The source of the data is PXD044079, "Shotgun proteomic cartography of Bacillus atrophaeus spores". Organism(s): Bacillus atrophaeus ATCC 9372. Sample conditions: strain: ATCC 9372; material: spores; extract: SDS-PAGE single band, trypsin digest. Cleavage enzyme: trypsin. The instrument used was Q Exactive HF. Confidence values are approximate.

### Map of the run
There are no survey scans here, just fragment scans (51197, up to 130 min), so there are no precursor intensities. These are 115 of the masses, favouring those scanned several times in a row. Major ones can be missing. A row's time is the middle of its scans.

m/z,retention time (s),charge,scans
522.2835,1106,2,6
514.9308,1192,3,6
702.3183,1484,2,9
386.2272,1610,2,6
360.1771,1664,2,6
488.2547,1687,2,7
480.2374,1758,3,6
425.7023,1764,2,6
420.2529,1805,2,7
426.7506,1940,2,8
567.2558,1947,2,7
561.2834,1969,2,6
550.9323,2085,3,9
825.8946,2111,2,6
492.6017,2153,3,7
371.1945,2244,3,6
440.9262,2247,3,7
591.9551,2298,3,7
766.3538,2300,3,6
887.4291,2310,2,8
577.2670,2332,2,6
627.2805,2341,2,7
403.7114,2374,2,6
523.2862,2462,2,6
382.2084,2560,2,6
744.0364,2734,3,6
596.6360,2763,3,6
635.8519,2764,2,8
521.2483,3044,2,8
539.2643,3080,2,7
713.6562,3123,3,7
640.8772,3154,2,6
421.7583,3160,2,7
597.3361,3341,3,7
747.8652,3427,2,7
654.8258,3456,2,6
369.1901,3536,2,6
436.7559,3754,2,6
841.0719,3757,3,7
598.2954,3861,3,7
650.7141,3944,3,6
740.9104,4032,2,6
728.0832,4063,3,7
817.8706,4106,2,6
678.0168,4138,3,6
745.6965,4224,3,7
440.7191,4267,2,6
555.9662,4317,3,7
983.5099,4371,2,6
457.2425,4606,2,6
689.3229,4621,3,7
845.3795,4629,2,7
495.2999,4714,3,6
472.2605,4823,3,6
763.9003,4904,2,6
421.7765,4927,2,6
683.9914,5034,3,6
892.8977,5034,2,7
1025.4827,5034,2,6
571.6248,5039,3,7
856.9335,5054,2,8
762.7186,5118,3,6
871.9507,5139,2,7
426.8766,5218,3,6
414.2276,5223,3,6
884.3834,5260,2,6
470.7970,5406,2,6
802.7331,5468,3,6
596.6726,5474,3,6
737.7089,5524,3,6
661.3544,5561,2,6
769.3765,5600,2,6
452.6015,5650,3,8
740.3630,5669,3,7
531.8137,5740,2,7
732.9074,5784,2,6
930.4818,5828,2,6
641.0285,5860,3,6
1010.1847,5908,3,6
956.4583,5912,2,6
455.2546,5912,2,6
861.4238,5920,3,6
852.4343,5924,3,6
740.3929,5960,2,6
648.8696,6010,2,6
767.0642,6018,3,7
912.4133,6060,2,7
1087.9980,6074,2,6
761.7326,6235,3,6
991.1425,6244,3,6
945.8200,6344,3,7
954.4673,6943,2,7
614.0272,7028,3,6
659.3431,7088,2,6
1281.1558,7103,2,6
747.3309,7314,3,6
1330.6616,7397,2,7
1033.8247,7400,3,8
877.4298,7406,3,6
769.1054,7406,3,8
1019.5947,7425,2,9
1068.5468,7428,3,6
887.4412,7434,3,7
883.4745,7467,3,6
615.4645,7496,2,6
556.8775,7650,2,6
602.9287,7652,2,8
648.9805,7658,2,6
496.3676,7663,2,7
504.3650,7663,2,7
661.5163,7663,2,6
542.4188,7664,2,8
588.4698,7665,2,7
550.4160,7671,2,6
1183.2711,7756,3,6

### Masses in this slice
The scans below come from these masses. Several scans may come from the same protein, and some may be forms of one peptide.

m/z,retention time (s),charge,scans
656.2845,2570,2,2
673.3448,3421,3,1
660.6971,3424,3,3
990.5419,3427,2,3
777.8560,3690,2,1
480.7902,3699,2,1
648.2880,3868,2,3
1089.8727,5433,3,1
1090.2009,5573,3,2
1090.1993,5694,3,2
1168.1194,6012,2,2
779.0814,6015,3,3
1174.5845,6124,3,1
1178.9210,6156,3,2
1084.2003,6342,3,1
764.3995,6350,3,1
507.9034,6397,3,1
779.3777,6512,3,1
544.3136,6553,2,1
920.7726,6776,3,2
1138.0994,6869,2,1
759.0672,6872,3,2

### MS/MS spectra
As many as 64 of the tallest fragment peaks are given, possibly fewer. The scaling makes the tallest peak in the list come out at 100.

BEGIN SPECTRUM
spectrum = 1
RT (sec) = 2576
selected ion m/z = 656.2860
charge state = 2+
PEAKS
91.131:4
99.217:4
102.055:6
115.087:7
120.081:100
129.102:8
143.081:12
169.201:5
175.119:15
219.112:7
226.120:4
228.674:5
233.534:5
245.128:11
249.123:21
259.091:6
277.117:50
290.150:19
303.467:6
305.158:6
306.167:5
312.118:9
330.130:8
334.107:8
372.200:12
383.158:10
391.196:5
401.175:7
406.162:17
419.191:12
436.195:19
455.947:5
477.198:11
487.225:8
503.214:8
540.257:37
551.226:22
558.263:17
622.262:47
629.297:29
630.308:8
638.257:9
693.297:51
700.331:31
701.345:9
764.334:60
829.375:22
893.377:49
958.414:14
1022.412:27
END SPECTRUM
Sequence: AAFEEAAADM[+15.9949]GGR
How sure: 0.99
From: Deacylase (BATR1942_10265, A0ABM5LYL4)
Peak identities: 102.055 imm. E, 115.087 a2, 120.081 imm. F, 143.081 b2, 175.119 y1, 219.112 int(AF), 249.123 int(FE-CO), 259.091 int(EE), 277.117 int(FE), 290.150 b3, 312.118 int(EEA-H2O), 330.130 int(EEA), 334.107 int(ADM[+15.9949]), 372.200 y4-CH4SO, 391.196 a4, 406.162 int(FEE), 419.191 b4, 436.195 y4, 477.198 int(AFEE), 487.225 y5-CH4SO, 551.226 y5, 558.263 y6-CH4SO, 622.262 y6, 629.297 y7-CH4SO, 693.297 y7, 700.331 y8-CH4SO, 764.334 y8, 829.375 y9-CH4SO, 893.377 y9, 958.414 y10-CH4SO, 1022.412 y10

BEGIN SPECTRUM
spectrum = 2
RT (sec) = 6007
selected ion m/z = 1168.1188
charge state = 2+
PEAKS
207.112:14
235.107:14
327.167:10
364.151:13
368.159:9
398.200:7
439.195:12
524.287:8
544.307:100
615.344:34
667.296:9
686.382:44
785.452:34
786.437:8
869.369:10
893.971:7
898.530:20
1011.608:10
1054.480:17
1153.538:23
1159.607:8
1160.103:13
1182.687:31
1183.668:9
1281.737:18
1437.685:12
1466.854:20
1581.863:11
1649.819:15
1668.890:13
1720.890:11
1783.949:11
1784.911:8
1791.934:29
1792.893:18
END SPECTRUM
Sequence: YGFALDSDGKVGNIIVAAPTQAK
How sure: 0.99
From: Deacylase (BATR1942_10265, A0ABM5LYL4)
Peak identities: 327.167 int(PTQ), 368.159 b3, 398.200 int(APTQ), 439.195 b4, 544.307 y5, 615.344 y6, 667.296 b6, 686.382 y7, 785.452 y8, 869.369 b8, 898.530 y9, 1011.608 y10, 1054.480 b10, 1153.538 b11, 1159.607 precursor-NH3^2, 1160.103 precursor-NH3^2+i, 1182.687 y12, 1281.737 y13, 1437.685 b14, 1466.854 y15, 1720.890 b17, 1783.949 y18, 1791.934 b18

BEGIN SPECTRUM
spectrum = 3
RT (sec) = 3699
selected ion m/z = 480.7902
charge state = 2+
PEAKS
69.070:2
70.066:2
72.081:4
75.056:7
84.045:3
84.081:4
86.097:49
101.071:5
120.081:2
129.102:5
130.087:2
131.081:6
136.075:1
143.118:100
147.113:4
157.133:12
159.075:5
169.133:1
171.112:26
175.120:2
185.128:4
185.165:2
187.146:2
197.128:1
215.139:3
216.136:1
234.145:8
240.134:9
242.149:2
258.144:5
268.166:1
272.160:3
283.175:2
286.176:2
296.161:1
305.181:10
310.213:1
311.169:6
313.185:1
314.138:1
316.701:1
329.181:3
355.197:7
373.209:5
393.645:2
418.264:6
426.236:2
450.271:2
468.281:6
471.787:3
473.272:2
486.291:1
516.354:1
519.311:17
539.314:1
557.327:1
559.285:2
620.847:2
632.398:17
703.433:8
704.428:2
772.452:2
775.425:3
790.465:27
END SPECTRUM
Sequence: GISAITIASK
How sure: 0.99
From: Deacylase (BATR1942_10265, A0ABM5LYL4)
Peak identities: 84.081 imm. K-NH3, 86.097 imm. L/I, 129.102 y1-H2O, 130.087 y1-NH3, 131.081 int(SA-CO), 143.118 a2, 147.113 y1, 157.133 int(AI-CO), 159.075 int(SA), 171.112 b2, 185.128 int(AI), 187.146 int(IT-CO), 197.128 int(IT-H2O), 215.139 int(IT), 216.136 y2-H2O, 234.145 y2, 240.134 b3-H2O, 258.144 b3, 268.166 int(AIT-H2O), 272.160 int(ISA), 286.176 int(AIT), 305.181 y3, 311.169 b4-H2O, 316.701 y6^2, 329.181 b4, 373.209 int(SAIT), 418.264 y4, 471.787 precursor-H2O^2, 519.311 y5, 632.398 y6, 703.433 y7, 772.452 y8-H2O, 790.465 y8

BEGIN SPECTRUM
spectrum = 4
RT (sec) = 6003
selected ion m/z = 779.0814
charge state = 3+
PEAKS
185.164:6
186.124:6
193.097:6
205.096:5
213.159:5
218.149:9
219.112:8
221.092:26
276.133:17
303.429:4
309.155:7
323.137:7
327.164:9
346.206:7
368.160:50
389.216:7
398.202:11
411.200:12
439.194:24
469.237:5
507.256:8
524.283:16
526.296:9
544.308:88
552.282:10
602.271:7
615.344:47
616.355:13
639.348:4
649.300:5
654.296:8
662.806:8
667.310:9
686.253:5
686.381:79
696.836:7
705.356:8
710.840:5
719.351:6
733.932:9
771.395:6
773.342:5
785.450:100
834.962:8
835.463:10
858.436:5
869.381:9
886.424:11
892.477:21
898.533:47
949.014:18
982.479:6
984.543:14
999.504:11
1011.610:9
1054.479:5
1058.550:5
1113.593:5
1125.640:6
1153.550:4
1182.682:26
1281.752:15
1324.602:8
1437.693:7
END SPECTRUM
The same neutral mass as scan 2, at another charge and at about the same time. The peaks in common include scan 2's y5, y6, y7, y8, y9, y10, y12 and y13.
Sequence: YGFALDSDGKVGNIIVAAPTQAK
How sure: 0.99
From: Deacylase (BATR1942_10265, A0ABM5LYL4)
Peak identities: 185.164 int(IV-CO), 186.124 int(GK), 193.097 a2, 205.096 int(GF), 213.159 int(IV), 218.149 y2, 219.112 int(FA), 221.092 b2, 276.133 int(GFA), 309.155 int(PTQ-H2O), 327.164 int(PTQ), 346.206 y3, 368.160 b3, 389.216 int(GFAL), 398.202 int(APTQ), 411.200 a4, 439.194 b4, 524.283 a5, 526.296 y5-H2O, 544.308 y5, 552.282 b5, 615.344 y6, 649.300 b6-H2O, 654.296 b13-NH3^2, 662.806 b13^2, 667.310 b6, 686.381 y7, 710.840 b14-NH3^2, 719.351 b14^2, 733.932 y15^2, 785.450 y8, 834.962 y17^2, 835.463 y17^2+i, 892.477 y18^2, 898.533 y9, 949.014 y19^2, 984.543 y20^2, 1011.610 y10, 1054.479 b10, 1153.550 b11, 1182.682 y12, 1281.752 y13, 1324.602 b13, 1437.693 b14

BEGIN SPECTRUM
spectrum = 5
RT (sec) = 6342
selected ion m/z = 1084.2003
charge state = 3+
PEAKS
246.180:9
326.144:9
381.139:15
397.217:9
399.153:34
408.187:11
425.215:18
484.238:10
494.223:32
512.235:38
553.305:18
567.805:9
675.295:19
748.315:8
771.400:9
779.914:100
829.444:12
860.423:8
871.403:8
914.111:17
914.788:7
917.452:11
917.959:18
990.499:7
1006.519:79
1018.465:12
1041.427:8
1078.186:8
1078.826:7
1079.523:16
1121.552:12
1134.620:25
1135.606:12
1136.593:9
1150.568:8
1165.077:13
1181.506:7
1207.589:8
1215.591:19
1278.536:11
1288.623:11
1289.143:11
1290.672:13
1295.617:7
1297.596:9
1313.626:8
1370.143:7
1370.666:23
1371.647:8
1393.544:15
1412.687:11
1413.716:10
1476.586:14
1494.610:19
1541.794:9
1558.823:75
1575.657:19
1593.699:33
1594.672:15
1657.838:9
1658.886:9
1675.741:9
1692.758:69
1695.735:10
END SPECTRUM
Sequence: [-17.0265]-QADTIYFTSHMDTVVPGNGVKPTVENGYVK
How sure: 0.90
From: Deacylase (BATR1942_10265, A0ABM5LYL4)
Peak identities: 246.180 y2, 326.144 int(TSH), 381.139 b4-H2O, 399.153 b4, 425.215 int(PGNGV), 484.238 a5, 494.223 b5-H2O, 512.235 b5, 553.305 int(PGNGVK), 567.805 y10^2, 675.295 b6, 771.400 y15-NH3^2, 779.914 y15^2, 829.444 y16^2, 1006.519 y9, 1078.186 precursor-H2O^3, 1134.620 y10, 1278.536 b11, 1288.623 y24^2, 1412.687 b27-H2O^2, 1476.586 b13-H2O, 1494.610 b13, 1541.794 y15-NH3, 1558.823 y15, 1575.657 b14-H2O, 1593.699 b14, 1675.741 b15-NH3, 1692.758 b15

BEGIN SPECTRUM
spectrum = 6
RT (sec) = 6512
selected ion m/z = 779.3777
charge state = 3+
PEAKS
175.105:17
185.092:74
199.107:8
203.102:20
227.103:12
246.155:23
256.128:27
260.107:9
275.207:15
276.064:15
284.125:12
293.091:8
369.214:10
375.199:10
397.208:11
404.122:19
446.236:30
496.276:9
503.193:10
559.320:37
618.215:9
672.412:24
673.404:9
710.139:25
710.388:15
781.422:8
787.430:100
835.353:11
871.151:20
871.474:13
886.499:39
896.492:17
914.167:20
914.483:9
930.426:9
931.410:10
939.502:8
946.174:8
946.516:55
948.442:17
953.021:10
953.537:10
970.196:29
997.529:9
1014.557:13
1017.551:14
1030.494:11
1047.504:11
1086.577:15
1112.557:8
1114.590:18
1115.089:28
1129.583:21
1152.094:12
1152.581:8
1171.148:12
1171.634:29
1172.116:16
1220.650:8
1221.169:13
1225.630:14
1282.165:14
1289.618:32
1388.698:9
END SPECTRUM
Sequence: FEGGTQTNIVC[+57.0215]DQVDILAEAR
How sure: 0.99
From: Deacylase (BATR1942_10265, A0ABM5LYL4)
Peak identities: 246.155 y2, 375.199 y3, 404.122 int(C[+57.0215]DQ), 446.236 y4, 503.193 int(VC[+57.0215]DQ), 559.320 y5, 787.430 y7, 835.353 b8, 886.499 y8, 930.426 b9-H2O, 931.410 b9-NH3, 948.442 b9, 997.529 y9-NH3, 1014.557 y9, 1047.504 b10, 1112.557 y10-NH3, 1129.583 y10, 1289.618 y11

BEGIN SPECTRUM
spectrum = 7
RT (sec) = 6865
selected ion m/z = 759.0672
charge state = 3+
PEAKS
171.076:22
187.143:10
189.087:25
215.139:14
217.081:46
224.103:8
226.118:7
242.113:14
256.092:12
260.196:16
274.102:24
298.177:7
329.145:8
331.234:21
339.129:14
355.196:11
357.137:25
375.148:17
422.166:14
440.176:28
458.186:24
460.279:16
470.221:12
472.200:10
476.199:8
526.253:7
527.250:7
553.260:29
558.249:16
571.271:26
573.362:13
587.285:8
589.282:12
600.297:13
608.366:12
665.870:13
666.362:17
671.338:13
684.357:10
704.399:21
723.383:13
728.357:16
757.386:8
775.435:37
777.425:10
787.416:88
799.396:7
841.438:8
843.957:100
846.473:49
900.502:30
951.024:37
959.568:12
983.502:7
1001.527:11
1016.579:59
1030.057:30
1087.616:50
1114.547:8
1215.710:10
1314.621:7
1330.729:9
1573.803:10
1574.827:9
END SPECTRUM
Sequence: TDGTTILGADDKAGLAAMLEAIK
How sure: 0.99
From: Deacylase (BATR1942_10265, A0ABM5LYL4)
Peak identities: 187.143 int(TI-CO), 189.087 a2, 215.139 int(TI), 217.081 b2, 256.092 b3-H2O, 260.196 y2, 274.102 b3, 331.234 y3, 357.137 b4-H2O, 375.148 b4, 458.186 b5-H2O, 460.279 y4, 476.199 b5, 571.271 b6-H2O, 573.362 y5, 589.282 b6, 608.366 y12^2, 665.870 y13^2, 684.357 b7-H2O, 704.399 y6, 723.383 y14^2, 775.435 y7, 787.416 y16^2, 843.957 y17^2, 846.473 y8, 900.502 y18^2, 951.024 y19^2, 959.568 y9, 1016.579 y10, 1030.057 y21^2, 1087.616 y11, 1215.710 y12, 1330.729 y13, 1573.803 y16

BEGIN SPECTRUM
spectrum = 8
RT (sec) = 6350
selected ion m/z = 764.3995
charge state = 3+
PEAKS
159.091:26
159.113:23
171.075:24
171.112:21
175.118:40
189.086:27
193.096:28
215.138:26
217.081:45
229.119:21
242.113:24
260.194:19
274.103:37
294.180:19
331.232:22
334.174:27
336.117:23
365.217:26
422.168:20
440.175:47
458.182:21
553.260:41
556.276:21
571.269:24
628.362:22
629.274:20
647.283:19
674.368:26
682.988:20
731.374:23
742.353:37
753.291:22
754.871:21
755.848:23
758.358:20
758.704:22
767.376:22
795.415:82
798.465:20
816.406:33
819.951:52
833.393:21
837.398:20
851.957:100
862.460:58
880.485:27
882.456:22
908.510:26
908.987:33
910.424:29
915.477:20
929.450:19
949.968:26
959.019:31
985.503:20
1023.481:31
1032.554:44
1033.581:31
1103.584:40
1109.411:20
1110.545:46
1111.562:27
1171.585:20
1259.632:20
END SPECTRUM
Against scan 7, the neutral mass is about 16.00 Da heavier. Recurring here: that scan's b2, b3, y2 and y3. Moved by the same mass, divided by the ion's charge: scan 7's y8 to 862.460, y14^2 to 731.374, y16^2 to 795.415, y17^2 to 851.957, y18^2 to 908.510.
Sequence: TDGTTILGADDKAGLAAM[+15.9949]LEAIK
How sure: 0.99
From: Deacylase (BATR1942_10265, A0ABM5LYL4)
Peak identities: 189.086 a2, 217.081 b2, 260.194 y2, 274.103 b3, 331.232 y3, 458.182 b5-H2O, 571.269 b6-H2O, 731.374 y14^2, 742.353 b16-NH3^2, 795.415 y16^2, 798.465 y8-CH4SO, 819.951 y17-CH4SO^2, 851.957 y17^2, 862.460 y8, 908.510 y18^2, 959.019 y19^2, 1259.632 b13

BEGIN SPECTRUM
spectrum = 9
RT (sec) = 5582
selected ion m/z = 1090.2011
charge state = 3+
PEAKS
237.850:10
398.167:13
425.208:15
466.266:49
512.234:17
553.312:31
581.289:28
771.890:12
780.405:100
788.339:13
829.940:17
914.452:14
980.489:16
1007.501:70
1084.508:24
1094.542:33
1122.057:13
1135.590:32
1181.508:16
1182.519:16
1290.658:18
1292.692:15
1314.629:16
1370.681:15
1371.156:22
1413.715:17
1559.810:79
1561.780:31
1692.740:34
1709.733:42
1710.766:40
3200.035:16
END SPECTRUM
Sequence: QADTIYFTSHMDTVVPGNGVKPTVEN[+0.9840]GYVK
How sure: 0.60
From: Deacylase (BATR1942_10265, A0ABM5LYL4), if the peptide is right
Peak identities: 398.167 b4-H2O, 466.266 y4, 512.234 b5-NH3, 553.312 int(PGNGVK), 581.289 y5, 771.890 y15-NH3^2, 780.405 y15^2, 829.940 y16^2, 1007.501 y9, 1084.508 precursor-NH3^3, 1135.590 y10, 1370.681 y25^2, 1559.810 y15, 1561.780 y29-H2O^2, 1692.740 b15-NH3

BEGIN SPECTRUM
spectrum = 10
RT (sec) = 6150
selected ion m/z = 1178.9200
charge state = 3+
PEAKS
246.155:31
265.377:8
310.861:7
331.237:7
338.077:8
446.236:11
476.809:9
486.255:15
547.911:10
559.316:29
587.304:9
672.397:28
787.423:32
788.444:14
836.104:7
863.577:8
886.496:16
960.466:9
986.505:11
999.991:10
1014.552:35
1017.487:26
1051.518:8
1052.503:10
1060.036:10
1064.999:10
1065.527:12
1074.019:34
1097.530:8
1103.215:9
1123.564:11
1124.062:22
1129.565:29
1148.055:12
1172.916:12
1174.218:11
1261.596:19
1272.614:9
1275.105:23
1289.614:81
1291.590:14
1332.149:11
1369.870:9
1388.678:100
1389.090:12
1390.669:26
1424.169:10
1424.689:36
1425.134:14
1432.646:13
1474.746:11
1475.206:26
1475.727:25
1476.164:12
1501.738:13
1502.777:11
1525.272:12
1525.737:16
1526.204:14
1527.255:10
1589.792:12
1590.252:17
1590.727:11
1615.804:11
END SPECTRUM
Against scan 6, the neutral mass is about 1198.63 Da heavier. Recurring here: scan 6's y2, y4, y5, y7, y8, y9, y10 and y11.
Sequence: IDKETTANIGRFEGGTQTNIVC[+57.0215]DQVDILAEAR
How sure: 0.99
From: Deacylase (BATR1942_10265, A0ABM5LYL4)
Peak identities: 246.155 y2, 446.236 y4, 486.255 b4, 559.316 y5, 587.304 b5, 672.397 y6, 787.423 y7, 886.496 y8, 960.466 b18^2, 986.505 b9, 1014.552 y9, 1017.487 b19^2, 1065.527 b20-NH3^2, 1074.019 b20^2, 1123.564 b21^2, 1124.062 b21^2+i, 1129.565 y10, 1172.916 precursor-H2O^3, 1272.614 y11-NH3, 1275.105 y23^2, 1289.614 y11, 1388.678 y12, 1474.746 y27^2, 1475.727 b13, 1501.738 y13, 1525.272 y28^2, 1589.792 b15, 1615.804 y14

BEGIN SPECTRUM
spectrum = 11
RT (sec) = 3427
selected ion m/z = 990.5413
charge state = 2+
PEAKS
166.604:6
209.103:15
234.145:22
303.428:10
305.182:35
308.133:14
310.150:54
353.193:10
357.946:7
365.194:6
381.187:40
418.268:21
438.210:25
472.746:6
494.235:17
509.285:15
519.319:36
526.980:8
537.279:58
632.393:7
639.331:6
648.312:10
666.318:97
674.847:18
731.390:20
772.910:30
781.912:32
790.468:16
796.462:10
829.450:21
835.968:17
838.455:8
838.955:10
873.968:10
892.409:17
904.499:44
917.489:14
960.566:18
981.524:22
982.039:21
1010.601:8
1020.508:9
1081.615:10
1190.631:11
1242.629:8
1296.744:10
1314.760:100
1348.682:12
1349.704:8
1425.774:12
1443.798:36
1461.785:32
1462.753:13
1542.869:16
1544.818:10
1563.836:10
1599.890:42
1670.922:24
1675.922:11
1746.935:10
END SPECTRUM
Compared with scan 3, this peptide measures about 1019.50 Da heavier. The peaks in common include that scan's y2, y3, y4, y5, y6 and y8. Moved by the same mass: that scan's b2 to 1190.631 (b12 here), b4 to 1348.682 (b14 here).
Sequence: TAHAGVEPEKGISAITIASK
How sure: 0.99
From: Deacylase (BATR1942_10265, A0ABM5LYL4)
Peak identities: 209.103 int(AH), 234.145 y2, 305.182 y3, 310.150 b3, 353.193 a4, 365.194 int(HAGV), 381.187 b4, 418.268 y4, 438.210 b5, 509.285 a6, 519.319 y5, 537.279 b6, 632.393 y6, 639.331 b13^2, 648.312 b7-H2O, 666.318 b7, 674.847 b14^2, 731.390 b15^2, 772.910 b16-H2O^2, 781.912 b16^2, 790.468 y8, 829.450 b17-H2O^2, 835.968 y17^2, 838.455 b17^2, 838.955 b17^2+i, 873.968 b18^2, 892.409 b9, 904.499 y18^2, 917.489 b19^2, 960.566 y10, 981.524 precursor-H2O^2, 982.039 precursor-NH3^2, 1020.508 b10, 1190.631 b12, 1296.744 y13-H2O, 1314.760 y13, 1348.682 b14, 1425.774 y14-H2O, 1443.798 y14, 1461.785 b15, 1542.869 y15, 1544.818 b16-H2O, 1599.890 y16, 1670.922 y17, 1675.922 b17, 1746.935 b18

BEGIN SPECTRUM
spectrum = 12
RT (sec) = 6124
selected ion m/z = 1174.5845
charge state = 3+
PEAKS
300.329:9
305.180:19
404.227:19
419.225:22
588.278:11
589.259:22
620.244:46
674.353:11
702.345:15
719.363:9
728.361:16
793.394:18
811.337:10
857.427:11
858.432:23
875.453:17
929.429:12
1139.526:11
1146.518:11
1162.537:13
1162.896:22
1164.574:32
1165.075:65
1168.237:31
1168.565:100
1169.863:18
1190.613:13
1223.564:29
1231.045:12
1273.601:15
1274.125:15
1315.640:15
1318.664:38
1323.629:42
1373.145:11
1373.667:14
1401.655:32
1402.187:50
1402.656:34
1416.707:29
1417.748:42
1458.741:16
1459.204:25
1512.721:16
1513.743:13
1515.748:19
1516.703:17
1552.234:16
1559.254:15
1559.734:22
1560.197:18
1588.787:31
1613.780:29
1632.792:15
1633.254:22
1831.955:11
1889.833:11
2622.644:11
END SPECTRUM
Sequence: QKFSDLGVTVTEDDTTAVTGHGAGNLIC[+57.0215]TLNGTK with an M+1 precursor
How sure: 0.90
From: Deacylase (BATR1942_10265, A0ABM5LYL4)
Peak identities: 305.180 y3, 404.227 b3, 419.225 y4, 588.278 b5-H2O, 589.259 b5-NH3, 702.345 b6-NH3, 719.363 b6, 728.361 y14^2, 793.394 y7, 858.432 b8-NH3, 875.453 b8, 1168.237 precursor-H2O^3, 1168.565 precursor-NH3^3, 1190.613 y11, 1223.564 y24^2, 1318.664 y13, 1323.629 y26^2, 1373.145 y27^2, 1401.655 y28^2, 1402.656 b13-H2O, 1512.721 y15, 1515.748 y30^2, 1559.254 y31^2, 1613.780 y16, 1632.792 y32^2

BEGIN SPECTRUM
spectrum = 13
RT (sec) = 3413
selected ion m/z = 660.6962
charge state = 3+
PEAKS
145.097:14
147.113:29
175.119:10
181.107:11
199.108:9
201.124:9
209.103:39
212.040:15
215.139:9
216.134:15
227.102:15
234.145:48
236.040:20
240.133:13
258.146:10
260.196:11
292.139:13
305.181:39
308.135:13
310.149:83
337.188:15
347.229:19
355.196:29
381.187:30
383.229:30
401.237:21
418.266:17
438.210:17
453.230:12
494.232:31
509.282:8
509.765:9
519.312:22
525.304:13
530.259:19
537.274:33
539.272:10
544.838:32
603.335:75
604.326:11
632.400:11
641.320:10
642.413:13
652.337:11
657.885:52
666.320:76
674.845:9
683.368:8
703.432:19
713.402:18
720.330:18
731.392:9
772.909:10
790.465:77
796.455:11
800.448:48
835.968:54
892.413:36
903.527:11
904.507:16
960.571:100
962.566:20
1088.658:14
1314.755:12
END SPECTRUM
The same neutral mass as scan 11, at another charge and at about the same time. Recurring here: that scan's y4, y5, y6, y8, y10, y13, y17^2 and y18^2.
Sequence: TAHAGVEPEKGISAITIASK
How sure: 0.99
From: Deacylase (BATR1942_10265, A0ABM5LYL4)
Peak identities: 145.097 a2, 147.113 y1, 181.107 int(AH-CO), 199.108 int(EP-CO), 201.124 y4-NH3^2, 209.103 int(AH), 215.139 int(IT), 216.134 y2-H2O, 227.102 int(EP), 234.145 y2, 240.133 int(EK-H2O), 258.146 int(EK), 292.139 b3-H2O, 305.181 y3, 310.149 b3, 337.188 int(PEK-H2O), 355.196 int(PEK), 381.187 b4, 401.237 y4-NH3, 418.266 y4, 438.210 b5, 509.282 a6, 519.312 y5, 525.304 int(PEKGI), 530.259 b11-H2O^2, 537.274 b6, 539.272 b11^2, 544.838 y11^2, 603.335 y18^3, 632.400 y6, 657.885 y13^2, 666.320 b7, 674.845 b14^2, 703.432 y7, 713.402 y14-H2O^2, 731.392 b15^2, 772.909 b16-H2O^2, 790.465 y8, 800.448 y16^2, 835.968 y17^2, 892.413 b9, 904.507 y18^2, 960.571 y10, 1088.658 y11, 1314.755 y13

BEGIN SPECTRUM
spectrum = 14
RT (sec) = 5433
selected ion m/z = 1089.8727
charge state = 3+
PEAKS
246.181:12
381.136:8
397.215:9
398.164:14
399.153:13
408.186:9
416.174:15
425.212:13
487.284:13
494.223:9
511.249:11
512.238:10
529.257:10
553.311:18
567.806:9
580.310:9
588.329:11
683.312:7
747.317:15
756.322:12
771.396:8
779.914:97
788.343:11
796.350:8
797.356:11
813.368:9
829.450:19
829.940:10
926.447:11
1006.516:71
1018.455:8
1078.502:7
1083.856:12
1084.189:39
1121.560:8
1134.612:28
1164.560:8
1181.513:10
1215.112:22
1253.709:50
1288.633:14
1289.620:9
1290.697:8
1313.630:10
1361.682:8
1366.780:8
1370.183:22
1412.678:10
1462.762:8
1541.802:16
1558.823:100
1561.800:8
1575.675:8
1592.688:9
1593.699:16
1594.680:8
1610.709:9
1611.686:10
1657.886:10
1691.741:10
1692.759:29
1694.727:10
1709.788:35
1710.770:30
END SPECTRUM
Relative to scan 5, this peptide measures about 17.02 Da heavier. The peaks in common include scan 5's y2, y9, y10, y10^2, y15, y15^2, y16^2 and y24^2. Shifted by that mass: that scan's b4 to 416.174, b5 to 529.257, b14 to 1610.709, b15 to 1709.788.
Sequence: QADTIYFTSHMDTVVPGNGVKPTVENGYVK
How sure: 0.90
From: Deacylase (BATR1942_10265, A0ABM5LYL4)
Peak identities: 246.181 y2, 398.164 b4-H2O, 399.153 b4-NH3, 416.174 b4, 425.212 int(PGNGV), 511.249 b5-H2O, 512.238 b5-NH3, 529.257 b5, 553.311 int(PGNGVK), 567.806 y10^2, 580.310 y5, 747.317 b13-H2O^2, 756.322 b13^2, 771.396 y15-NH3^2, 779.914 y15^2, 797.356 b14-NH3^2, 829.450 y16^2, 1006.516 y9, 1083.856 precursor-H2O^3, 1084.189 precursor-NH3^3, 1134.612 y10, 1215.112 y23^2, 1288.633 y24^2, 1290.697 y12, 1361.682 y25-NH3^2, 1370.183 y25^2, 1541.802 y15-NH3, 1558.823 y15, 1592.688 b14-H2O, 1593.699 b14-NH3, 1610.709 b14, 1657.886 y16, 1691.741 b15-H2O, 1692.759 b15-NH3, 1709.788 b15

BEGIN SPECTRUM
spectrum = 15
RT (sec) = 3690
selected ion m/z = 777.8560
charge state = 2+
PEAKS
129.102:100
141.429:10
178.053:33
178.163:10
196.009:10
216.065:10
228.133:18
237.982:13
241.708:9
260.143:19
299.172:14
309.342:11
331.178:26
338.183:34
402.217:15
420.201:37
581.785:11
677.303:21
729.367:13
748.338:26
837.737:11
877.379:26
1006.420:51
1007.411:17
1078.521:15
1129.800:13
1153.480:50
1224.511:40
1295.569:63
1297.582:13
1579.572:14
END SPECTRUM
Sequence: MKAAFEEAAADMGGR
How sure: 0.99
From: Deacylase (BATR1942_10265, A0ABM5LYL4)
Peak identities: 260.143 b2, 331.178 b3, 402.217 b4, 420.201 y4, 677.303 y7, 748.338 y8, 877.379 y9, 1006.420 y10, 1153.480 y11, 1224.511 y12, 1295.569 y13

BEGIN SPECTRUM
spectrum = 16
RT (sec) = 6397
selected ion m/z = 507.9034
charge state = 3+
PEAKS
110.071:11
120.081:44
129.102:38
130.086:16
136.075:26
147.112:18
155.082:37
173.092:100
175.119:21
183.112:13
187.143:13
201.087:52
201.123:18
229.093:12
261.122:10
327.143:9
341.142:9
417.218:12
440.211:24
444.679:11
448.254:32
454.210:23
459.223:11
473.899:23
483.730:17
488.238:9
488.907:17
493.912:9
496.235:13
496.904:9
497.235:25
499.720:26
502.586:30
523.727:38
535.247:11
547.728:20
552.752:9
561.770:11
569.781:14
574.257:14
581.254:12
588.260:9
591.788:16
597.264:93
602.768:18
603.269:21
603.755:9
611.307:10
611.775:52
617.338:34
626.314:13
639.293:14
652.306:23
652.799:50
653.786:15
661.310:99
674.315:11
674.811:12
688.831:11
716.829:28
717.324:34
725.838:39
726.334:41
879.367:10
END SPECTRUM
Sequence: AEVTIEVMYPGFK with a calcium ion in place of two protons (+37.947 Da); the site is not settled
How sure: 0.90
From: Deacylase (BATR1942_10265, A0ABM5LYL4)
Peak identities: 120.081 imm. F, 129.102 y1-H2O, 130.086 y1-NH3, 136.075 imm. Y, 147.112 y1, 155.082 int(PG), 173.092 a2, 183.112 int(VT-H2O), 201.087 b2, 201.123 int(VT), 261.122 int(YP), 448.254 y4, 602.768 y10-H2O^2, 603.269 y10-NH3^2, 611.775 y10^2, 652.306 y11-H2O^2, 652.799 y11-NH3^2, 661.310 y11^2, 716.829 y12-H2O^2, 717.324 y12-NH3^2, 725.838 y12^2, 726.334 y12^2+i

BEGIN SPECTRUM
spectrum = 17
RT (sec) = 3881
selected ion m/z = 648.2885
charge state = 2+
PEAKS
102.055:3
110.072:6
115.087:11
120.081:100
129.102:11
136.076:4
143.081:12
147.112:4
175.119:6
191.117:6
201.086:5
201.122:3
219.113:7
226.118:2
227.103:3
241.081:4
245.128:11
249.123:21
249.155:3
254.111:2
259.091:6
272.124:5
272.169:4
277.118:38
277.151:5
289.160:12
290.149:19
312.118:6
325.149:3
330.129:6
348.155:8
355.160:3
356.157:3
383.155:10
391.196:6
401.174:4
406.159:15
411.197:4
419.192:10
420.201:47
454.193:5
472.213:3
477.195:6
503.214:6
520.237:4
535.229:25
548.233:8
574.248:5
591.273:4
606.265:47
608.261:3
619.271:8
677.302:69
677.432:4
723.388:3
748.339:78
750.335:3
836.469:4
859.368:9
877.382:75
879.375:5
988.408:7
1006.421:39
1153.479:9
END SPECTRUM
Against scan 1, the neutral mass is about 15.99 Da lighter. The peaks in common include that scan's b2, b3, b4 and y1. Moved by the same mass: scan 1's y4 to 420.201, y5 to 535.229, y6 to 606.265, y7 to 677.302, y8 to 748.339.
Sequence: AAFEEAAADMGGR
How sure: 0.99
From: Deacylase (BATR1942_10265, A0ABM5LYL4)
Peak identities: 102.055 imm. E, 115.087 a2, 120.081 imm. F, 143.081 b2, 175.119 y1, 191.117 int(AF-CO), 201.086 int(EA), 219.113 int(AF), 241.081 int(EE-H2O), 249.123 int(FE-CO), 254.111 int(EAA-H2O), 259.091 int(EE), 272.124 int(EAA), 277.118 int(FE), 289.160 y3, 290.149 b3, 312.118 int(EEA-H2O), 330.129 int(EEA), 348.155 int(AFE), 391.196 a4, 406.159 int(FEE), 419.192 b4, 420.201 y4, 477.195 int(AFEE), 520.237 a5, 535.229 y5, 548.233 b5, 591.273 a6, 606.265 y6, 619.271 b6, 677.302 y7, 748.339 y8, 859.368 y9-H2O, 877.382 y9, 988.408 y10-H2O, 1006.421 y10

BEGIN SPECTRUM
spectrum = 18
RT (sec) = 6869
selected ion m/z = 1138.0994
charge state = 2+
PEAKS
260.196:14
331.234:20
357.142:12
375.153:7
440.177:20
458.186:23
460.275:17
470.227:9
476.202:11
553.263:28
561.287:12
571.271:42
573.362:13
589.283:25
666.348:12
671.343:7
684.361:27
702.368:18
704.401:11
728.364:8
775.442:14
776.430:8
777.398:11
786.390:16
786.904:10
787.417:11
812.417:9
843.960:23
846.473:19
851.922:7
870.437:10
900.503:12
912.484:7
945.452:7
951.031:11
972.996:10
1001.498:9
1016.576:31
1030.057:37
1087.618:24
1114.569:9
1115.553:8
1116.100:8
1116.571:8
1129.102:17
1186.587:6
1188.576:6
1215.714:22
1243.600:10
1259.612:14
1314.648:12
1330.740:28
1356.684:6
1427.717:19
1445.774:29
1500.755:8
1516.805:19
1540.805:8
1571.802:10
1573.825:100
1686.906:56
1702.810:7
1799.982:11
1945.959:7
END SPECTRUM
The same neutral mass as scan 7, in a different charge state and at about the same time. The peaks in common include scan 7's y12, y13, y16, y16^2, y17^2, y18^2, y19^2 and y21^2.
Sequence: TDGTTILGADDKAGLAAMLEAIK
How sure: 0.99
From: Deacylase (BATR1942_10265, A0ABM5LYL4)
Peak identities: 260.196 y2, 331.234 y3, 357.142 b4-H2O, 375.153 b4, 458.186 b5-H2O, 460.275 y4, 476.202 b5, 561.287 a6, 571.271 b6-H2O, 573.362 y5, 589.283 b6, 684.361 b7-H2O, 702.368 b7, 704.401 y6, 775.442 y7, 777.398 b17-H2O^2, 786.390 b17^2, 787.417 y16^2, 812.417 b9-H2O, 843.960 y17^2, 846.473 y8, 851.922 b18^2, 900.503 y18^2, 945.452 b10, 951.031 y19^2, 972.996 b20^2, 1016.576 y10, 1030.057 y21^2, 1087.618 y11, 1129.102 precursor-H2O^2, 1188.576 b12, 1215.714 y12, 1259.612 b13, 1330.740 y13, 1445.774 y14, 1500.755 b16, 1516.805 y15, 1571.802 b17, 1573.825 y16, 1686.906 y17, 1702.810 b18, 1799.982 y18

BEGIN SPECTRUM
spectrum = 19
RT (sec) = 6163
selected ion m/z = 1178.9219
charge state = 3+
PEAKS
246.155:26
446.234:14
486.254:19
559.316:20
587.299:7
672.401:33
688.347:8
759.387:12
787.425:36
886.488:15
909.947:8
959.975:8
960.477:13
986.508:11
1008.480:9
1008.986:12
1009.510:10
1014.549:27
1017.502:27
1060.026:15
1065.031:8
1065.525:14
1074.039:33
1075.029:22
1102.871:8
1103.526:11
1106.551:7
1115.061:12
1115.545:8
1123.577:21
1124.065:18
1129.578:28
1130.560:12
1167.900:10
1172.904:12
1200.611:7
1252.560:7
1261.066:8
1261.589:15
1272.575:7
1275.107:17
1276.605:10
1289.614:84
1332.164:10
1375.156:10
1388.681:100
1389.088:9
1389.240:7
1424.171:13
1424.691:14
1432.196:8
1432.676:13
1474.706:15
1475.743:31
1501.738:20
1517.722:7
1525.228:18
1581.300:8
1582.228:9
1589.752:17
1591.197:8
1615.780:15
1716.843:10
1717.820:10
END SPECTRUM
The same precursor as scan 10 and at about the same time. The peaks in common include that scan's y8, y9, y10, y11, y12, y13, y14 and y23^2.
Sequence: IDKETTANIGRFEGGTQTNIVC[+57.0215]DQVDILAEAR
How sure: 0.99
From: Deacylase (BATR1942_10265, A0ABM5LYL4)
Peak identities: 246.155 y2, 446.234 y4, 486.254 b4, 559.316 y5, 587.299 b5, 672.401 y6, 688.347 b6, 759.387 b7, 787.425 y7, 886.488 y8, 909.947 b17^2, 960.477 b18^2, 986.508 b9, 1008.480 b19-H2O^2, 1008.986 b19-NH3^2, 1014.549 y9, 1017.502 b19^2, 1065.031 b20-H2O^2, 1065.525 b20-NH3^2, 1074.039 b20^2, 1102.871 y30^3, 1115.061 b21-NH3^2, 1123.577 b21^2, 1129.578 y10, 1172.904 precursor-H2O^3, 1252.560 b23-NH3^2, 1272.575 y11-NH3, 1275.107 y23^2, 1289.614 y11, 1388.681 y12, 1424.171 y26^2, 1432.196 b26^2, 1474.706 y27^2, 1475.743 b13, 1501.738 y13, 1525.228 y28^2, 1589.752 y29^2, 1615.780 y14, 1716.843 y15

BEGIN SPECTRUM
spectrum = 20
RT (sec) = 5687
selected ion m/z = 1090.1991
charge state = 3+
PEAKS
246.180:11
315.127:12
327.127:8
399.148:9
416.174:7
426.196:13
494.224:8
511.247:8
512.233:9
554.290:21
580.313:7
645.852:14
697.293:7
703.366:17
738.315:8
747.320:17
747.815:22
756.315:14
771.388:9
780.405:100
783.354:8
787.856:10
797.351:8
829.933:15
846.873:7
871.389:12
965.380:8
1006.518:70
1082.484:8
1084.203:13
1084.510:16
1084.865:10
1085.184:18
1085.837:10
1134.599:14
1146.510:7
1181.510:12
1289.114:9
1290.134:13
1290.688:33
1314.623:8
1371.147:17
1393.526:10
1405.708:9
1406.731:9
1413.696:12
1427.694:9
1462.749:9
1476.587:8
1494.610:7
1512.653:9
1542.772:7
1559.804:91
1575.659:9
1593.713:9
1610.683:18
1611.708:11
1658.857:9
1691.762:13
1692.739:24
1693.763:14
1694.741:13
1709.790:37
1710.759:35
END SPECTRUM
Against scan 14, the neutral mass is about 0.98 Da heavier. The peaks in common include scan 14's b13^2, b14, b15, y2, y5, y9, y10 and y12. Moved by the same mass, divided by the ion's charge: scan 14's y15 to 1559.804, y15^2 to 780.405, y16 to 1658.857, y16^2 to 829.933, y24^2 to 1289.114.
Sequence: QADTIYFTSHMDTVVPGN[+0.9840]GVKPTVENGYVK
How sure: 0.90
From: Deacylase (BATR1942_10265, A0ABM5LYL4)
Peak identities: 246.180 y2, 315.127 b3, 327.127 int(PGN[+0.9840]G), 399.148 b4-NH3, 416.174 b4, 426.196 int(PGN[+0.9840]GV), 511.247 b5-H2O, 512.233 b5-NH3, 554.290 int(PGN[+0.9840]GVK), 580.313 y5, 645.852 y12^2, 697.293 b12-NH3^2, 703.366 y13^2, 747.320 b13-H2O^2, 747.815 b13-NH3^2, 756.315 b13^2, 771.388 y15-H2O^2, 780.405 y15^2, 797.351 b14-NH3^2, 829.933 y16^2, 846.873 b15-NH3^2, 1006.518 y9, 1084.203 precursor-H2O^3, 1084.510 precursor-NH3^3, 1134.599 y10, 1146.510 b10-H2O, 1289.114 y24^2, 1290.688 y12, 1405.708 y13, 1462.749 y14, 1494.610 b13-NH3, 1542.772 y15-NH3, 1559.804 y15, 1593.713 b14-NH3, 1610.683 b14, 1658.857 y16, 1691.762 b15-H2O, 1692.739 b15-NH3, 1709.790 b15

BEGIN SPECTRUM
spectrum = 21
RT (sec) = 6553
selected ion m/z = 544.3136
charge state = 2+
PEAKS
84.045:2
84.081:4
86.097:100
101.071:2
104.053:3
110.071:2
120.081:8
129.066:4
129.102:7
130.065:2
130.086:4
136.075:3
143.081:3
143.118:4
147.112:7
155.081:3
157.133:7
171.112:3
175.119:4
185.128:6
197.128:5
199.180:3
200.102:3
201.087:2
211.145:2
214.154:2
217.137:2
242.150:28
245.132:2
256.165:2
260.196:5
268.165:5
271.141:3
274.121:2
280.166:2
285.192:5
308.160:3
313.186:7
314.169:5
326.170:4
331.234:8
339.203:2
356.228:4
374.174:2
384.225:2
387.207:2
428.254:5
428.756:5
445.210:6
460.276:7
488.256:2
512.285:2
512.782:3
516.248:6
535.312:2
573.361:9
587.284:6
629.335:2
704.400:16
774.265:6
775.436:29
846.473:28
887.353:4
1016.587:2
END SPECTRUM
Against scan 7, the neutral mass is about 1187.57 Da lighter. Recurring here: scan 7's y2, y3, y4, y5, y6, y7, y8 and y10.
Sequence: AGLAAMLEAIK
How sure: 0.99
From: Deacylase (BATR1942_10265, A0ABM5LYL4)
Peak identities: 84.045 imm. E-H2O, 84.081 imm. K-NH3, 86.097 imm. L/I, 101.071 a2, 104.053 imm. M, 129.066 b2, 129.102 y1-H2O, 130.086 y1-NH3, 143.081 int(AA), 143.118 int(GL-CO), 147.112 y1, 157.133 int(LA-CO), 171.112 int(GL), 185.128 int(LA), 201.087 int(EA), 214.154 a3, 217.137 int(ML-CO), 242.150 b3, 245.132 int(ML), 256.165 int(LAA), 260.196 y2, 274.121 int(AAM), 285.192 a4, 313.186 b4, 314.169 int(LEA), 331.234 y3, 356.228 a5, 374.174 int(MLE), 384.225 b5, 387.207 int(LAAM), 445.210 int(AMLE), 460.276 y4, 535.312 precursor-H2O^2, 573.361 y5, 704.400 y6, 775.436 y7, 846.473 y8, 1016.587 y10

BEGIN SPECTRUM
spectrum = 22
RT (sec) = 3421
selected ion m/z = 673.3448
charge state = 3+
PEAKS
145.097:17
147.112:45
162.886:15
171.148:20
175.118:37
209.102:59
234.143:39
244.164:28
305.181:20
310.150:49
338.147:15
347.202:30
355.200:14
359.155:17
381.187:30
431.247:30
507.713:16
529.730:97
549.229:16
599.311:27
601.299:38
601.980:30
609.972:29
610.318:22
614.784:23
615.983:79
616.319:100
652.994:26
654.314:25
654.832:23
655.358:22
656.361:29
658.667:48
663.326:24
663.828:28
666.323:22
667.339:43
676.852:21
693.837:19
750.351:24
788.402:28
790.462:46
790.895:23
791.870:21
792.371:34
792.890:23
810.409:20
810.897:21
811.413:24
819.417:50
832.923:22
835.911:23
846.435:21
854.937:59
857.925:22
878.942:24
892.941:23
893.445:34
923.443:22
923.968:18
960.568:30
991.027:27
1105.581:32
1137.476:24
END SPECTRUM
Sequence: TAHAGVEPEKGISAITIASK and a calcium ion in place of two protons (+37.947 Da), position not fixed by the fragments
How sure: 0.40
From: Deacylase (BATR1942_10265, A0ABM5LYL4), if the peptide is right
Peak identities: 145.097 a2, 147.112 y1, 234.143 y2, 305.181 y3, 310.150 b3, 381.187 b4, 529.730 b10^2, 549.229 b11-H2O^2, 614.784 b12^2, 615.983 y18^3, 616.319 y18^3+i, 666.323 b7, 667.339 precursor-H2O^3, 676.852 y13^2, 750.351 b15^2, 790.462 y8, 791.870 b16-H2O^2, 792.371 b16-NH3^2, 810.409 y16-H2O^2, 810.897 y16-NH3^2, 819.417 y16^2, 846.435 y17-NH3^2, 854.937 y17^2, 892.941 b18^2, 893.445 b18^2+i, 960.568 y10

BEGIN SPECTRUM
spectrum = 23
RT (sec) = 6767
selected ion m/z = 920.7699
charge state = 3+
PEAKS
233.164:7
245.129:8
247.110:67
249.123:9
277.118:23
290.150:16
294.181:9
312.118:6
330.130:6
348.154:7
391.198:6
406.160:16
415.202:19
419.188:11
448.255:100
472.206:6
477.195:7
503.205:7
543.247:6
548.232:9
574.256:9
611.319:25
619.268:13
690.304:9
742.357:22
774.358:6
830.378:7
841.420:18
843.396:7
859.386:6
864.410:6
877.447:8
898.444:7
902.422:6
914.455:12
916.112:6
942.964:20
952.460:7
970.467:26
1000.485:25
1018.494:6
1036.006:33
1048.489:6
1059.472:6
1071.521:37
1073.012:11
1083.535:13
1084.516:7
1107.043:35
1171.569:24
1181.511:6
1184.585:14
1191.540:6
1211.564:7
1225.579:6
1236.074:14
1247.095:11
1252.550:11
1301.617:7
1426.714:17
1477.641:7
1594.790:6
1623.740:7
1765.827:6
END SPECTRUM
Compared with scan 17, this peptide measures about 1464.73 Da heavier. Recurring here: that scan's b3, b4, b5 and b6.
Sequence: AAFEEAAADMGGRAEVTIEVMYPGFK
How sure: 0.99
From: Deacylase (BATR1942_10265, A0ABM5LYL4)
Peak identities: 249.123 int(FE-CO), 277.118 int(FE), 290.150 b3, 294.181 y2, 312.118 int(EEA-H2O), 330.130 int(EEA), 348.154 int(AFE), 391.198 a4, 406.160 int(FEE), 419.188 b4, 448.255 y4, 477.195 int(AFEE), 548.232 b5, 611.319 y5, 619.268 b6, 690.304 b7, 742.357 y6, 830.378 b17-H2O^2, 841.420 y7, 877.447 y16^2, 942.964 y17^2, 952.460 y8-H2O, 970.467 y8, 1000.485 y18^2, 1036.006 y19^2, 1071.521 y20^2, 1083.535 y9, 1107.043 y21^2, 1171.569 y22^2, 1184.585 y10, 1236.074 y23^2, 1477.641 b15

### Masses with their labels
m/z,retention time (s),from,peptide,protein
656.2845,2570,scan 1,AAFEEAAADM[+15.9949]GGR,Deacylase (A0ABM5LYL4)
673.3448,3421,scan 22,"TAHAGVEPEKGISAITIASK plus a calcium ion in place of two protons (+37.947 Da), site not determined (only a guess)","Deacylase (A0ABM5LYL4), if the peptide is right"
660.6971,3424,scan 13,TAHAGVEPEKGISAITIASK,Deacylase (A0ABM5LYL4)
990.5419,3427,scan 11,TAHAGVEPEKGISAITIASK,Deacylase (A0ABM5LYL4)
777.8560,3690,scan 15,MKAAFEEAAADMGGR,Deacylase (A0ABM5LYL4)
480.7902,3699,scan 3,GISAITIASK,Deacylase (A0ABM5LYL4)
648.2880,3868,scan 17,AAFEEAAADMGGR,Deacylase (A0ABM5LYL4)
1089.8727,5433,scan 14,QADTIYFTSHMDTVVPGNGVKPTVENGYVK,Deacylase (A0ABM5LYL4)
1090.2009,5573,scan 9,QADTIYFTSHMDTVVPGNGVKPTVEN[+0.9840]GYVK (uncertain),"Deacylase (A0ABM5LYL4), if the peptide is right"
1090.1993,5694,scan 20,QADTIYFTSHMDTVVPGN[+0.9840]GVKPTVENGYVK,Deacylase (A0ABM5LYL4)
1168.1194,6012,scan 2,YGFALDSDGKVGNIIVAAPTQAK,Deacylase (A0ABM5LYL4)
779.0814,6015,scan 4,YGFALDSDGKVGNIIVAAPTQAK,Deacylase (A0ABM5LYL4)
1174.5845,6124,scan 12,QKFSDLGVTVTEDDTTAVTGHGAGNLIC[+57.0215]TLNGTK with an M+1 precursor,Deacylase (A0ABM5LYL4)
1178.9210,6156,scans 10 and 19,IDKETTANIGRFEGGTQTNIVC[+57.0215]DQVDILAEAR,Deacylase (A0ABM5LYL4)
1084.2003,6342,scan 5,[-17.0265]-QADTIYFTSHMDTVVPGNGVKPTVENGYVK,Deacylase (A0ABM5LYL4)
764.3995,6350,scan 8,TDGTTILGADDKAGLAAM[+15.9949]LEAIK,Deacylase (A0ABM5LYL4)
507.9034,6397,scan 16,AEVTIEVMYPGFK + a calcium ion in place of two protons (+37.947 Da) (site open),Deacylase (A0ABM5LYL4)
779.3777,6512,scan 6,FEGGTQTNIVC[+57.0215]DQVDILAEAR,Deacylase (A0ABM5LYL4)
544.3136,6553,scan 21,AGLAAMLEAIK,Deacylase (A0ABM5LYL4)
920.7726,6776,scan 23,AAFEEAAADMGGRAEVTIEVMYPGFK,Deacylase (A0ABM5LYL4)
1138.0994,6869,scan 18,TDGTTILGADDKAGLAAMLEAIK,Deacylase (A0ABM5LYL4)
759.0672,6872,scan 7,TDGTTILGADDKAGLAAMLEAIK,Deacylase (A0ABM5LYL4)

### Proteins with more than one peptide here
- Scans 1, 2, 3, 4, 5, 6, 7, 8, 10, 11, 12, 13, 14, 15, 16, 17, 18, 19, 20, 21 and 23: 13 peptides of Deacylase (BATR1942_10265, A0ABM5LYL4). These scans cover residues 33-119, 158-180, 189-208, 218-249 and 263-290 of its 371 residues. Scans 9 and 22 may belong here too.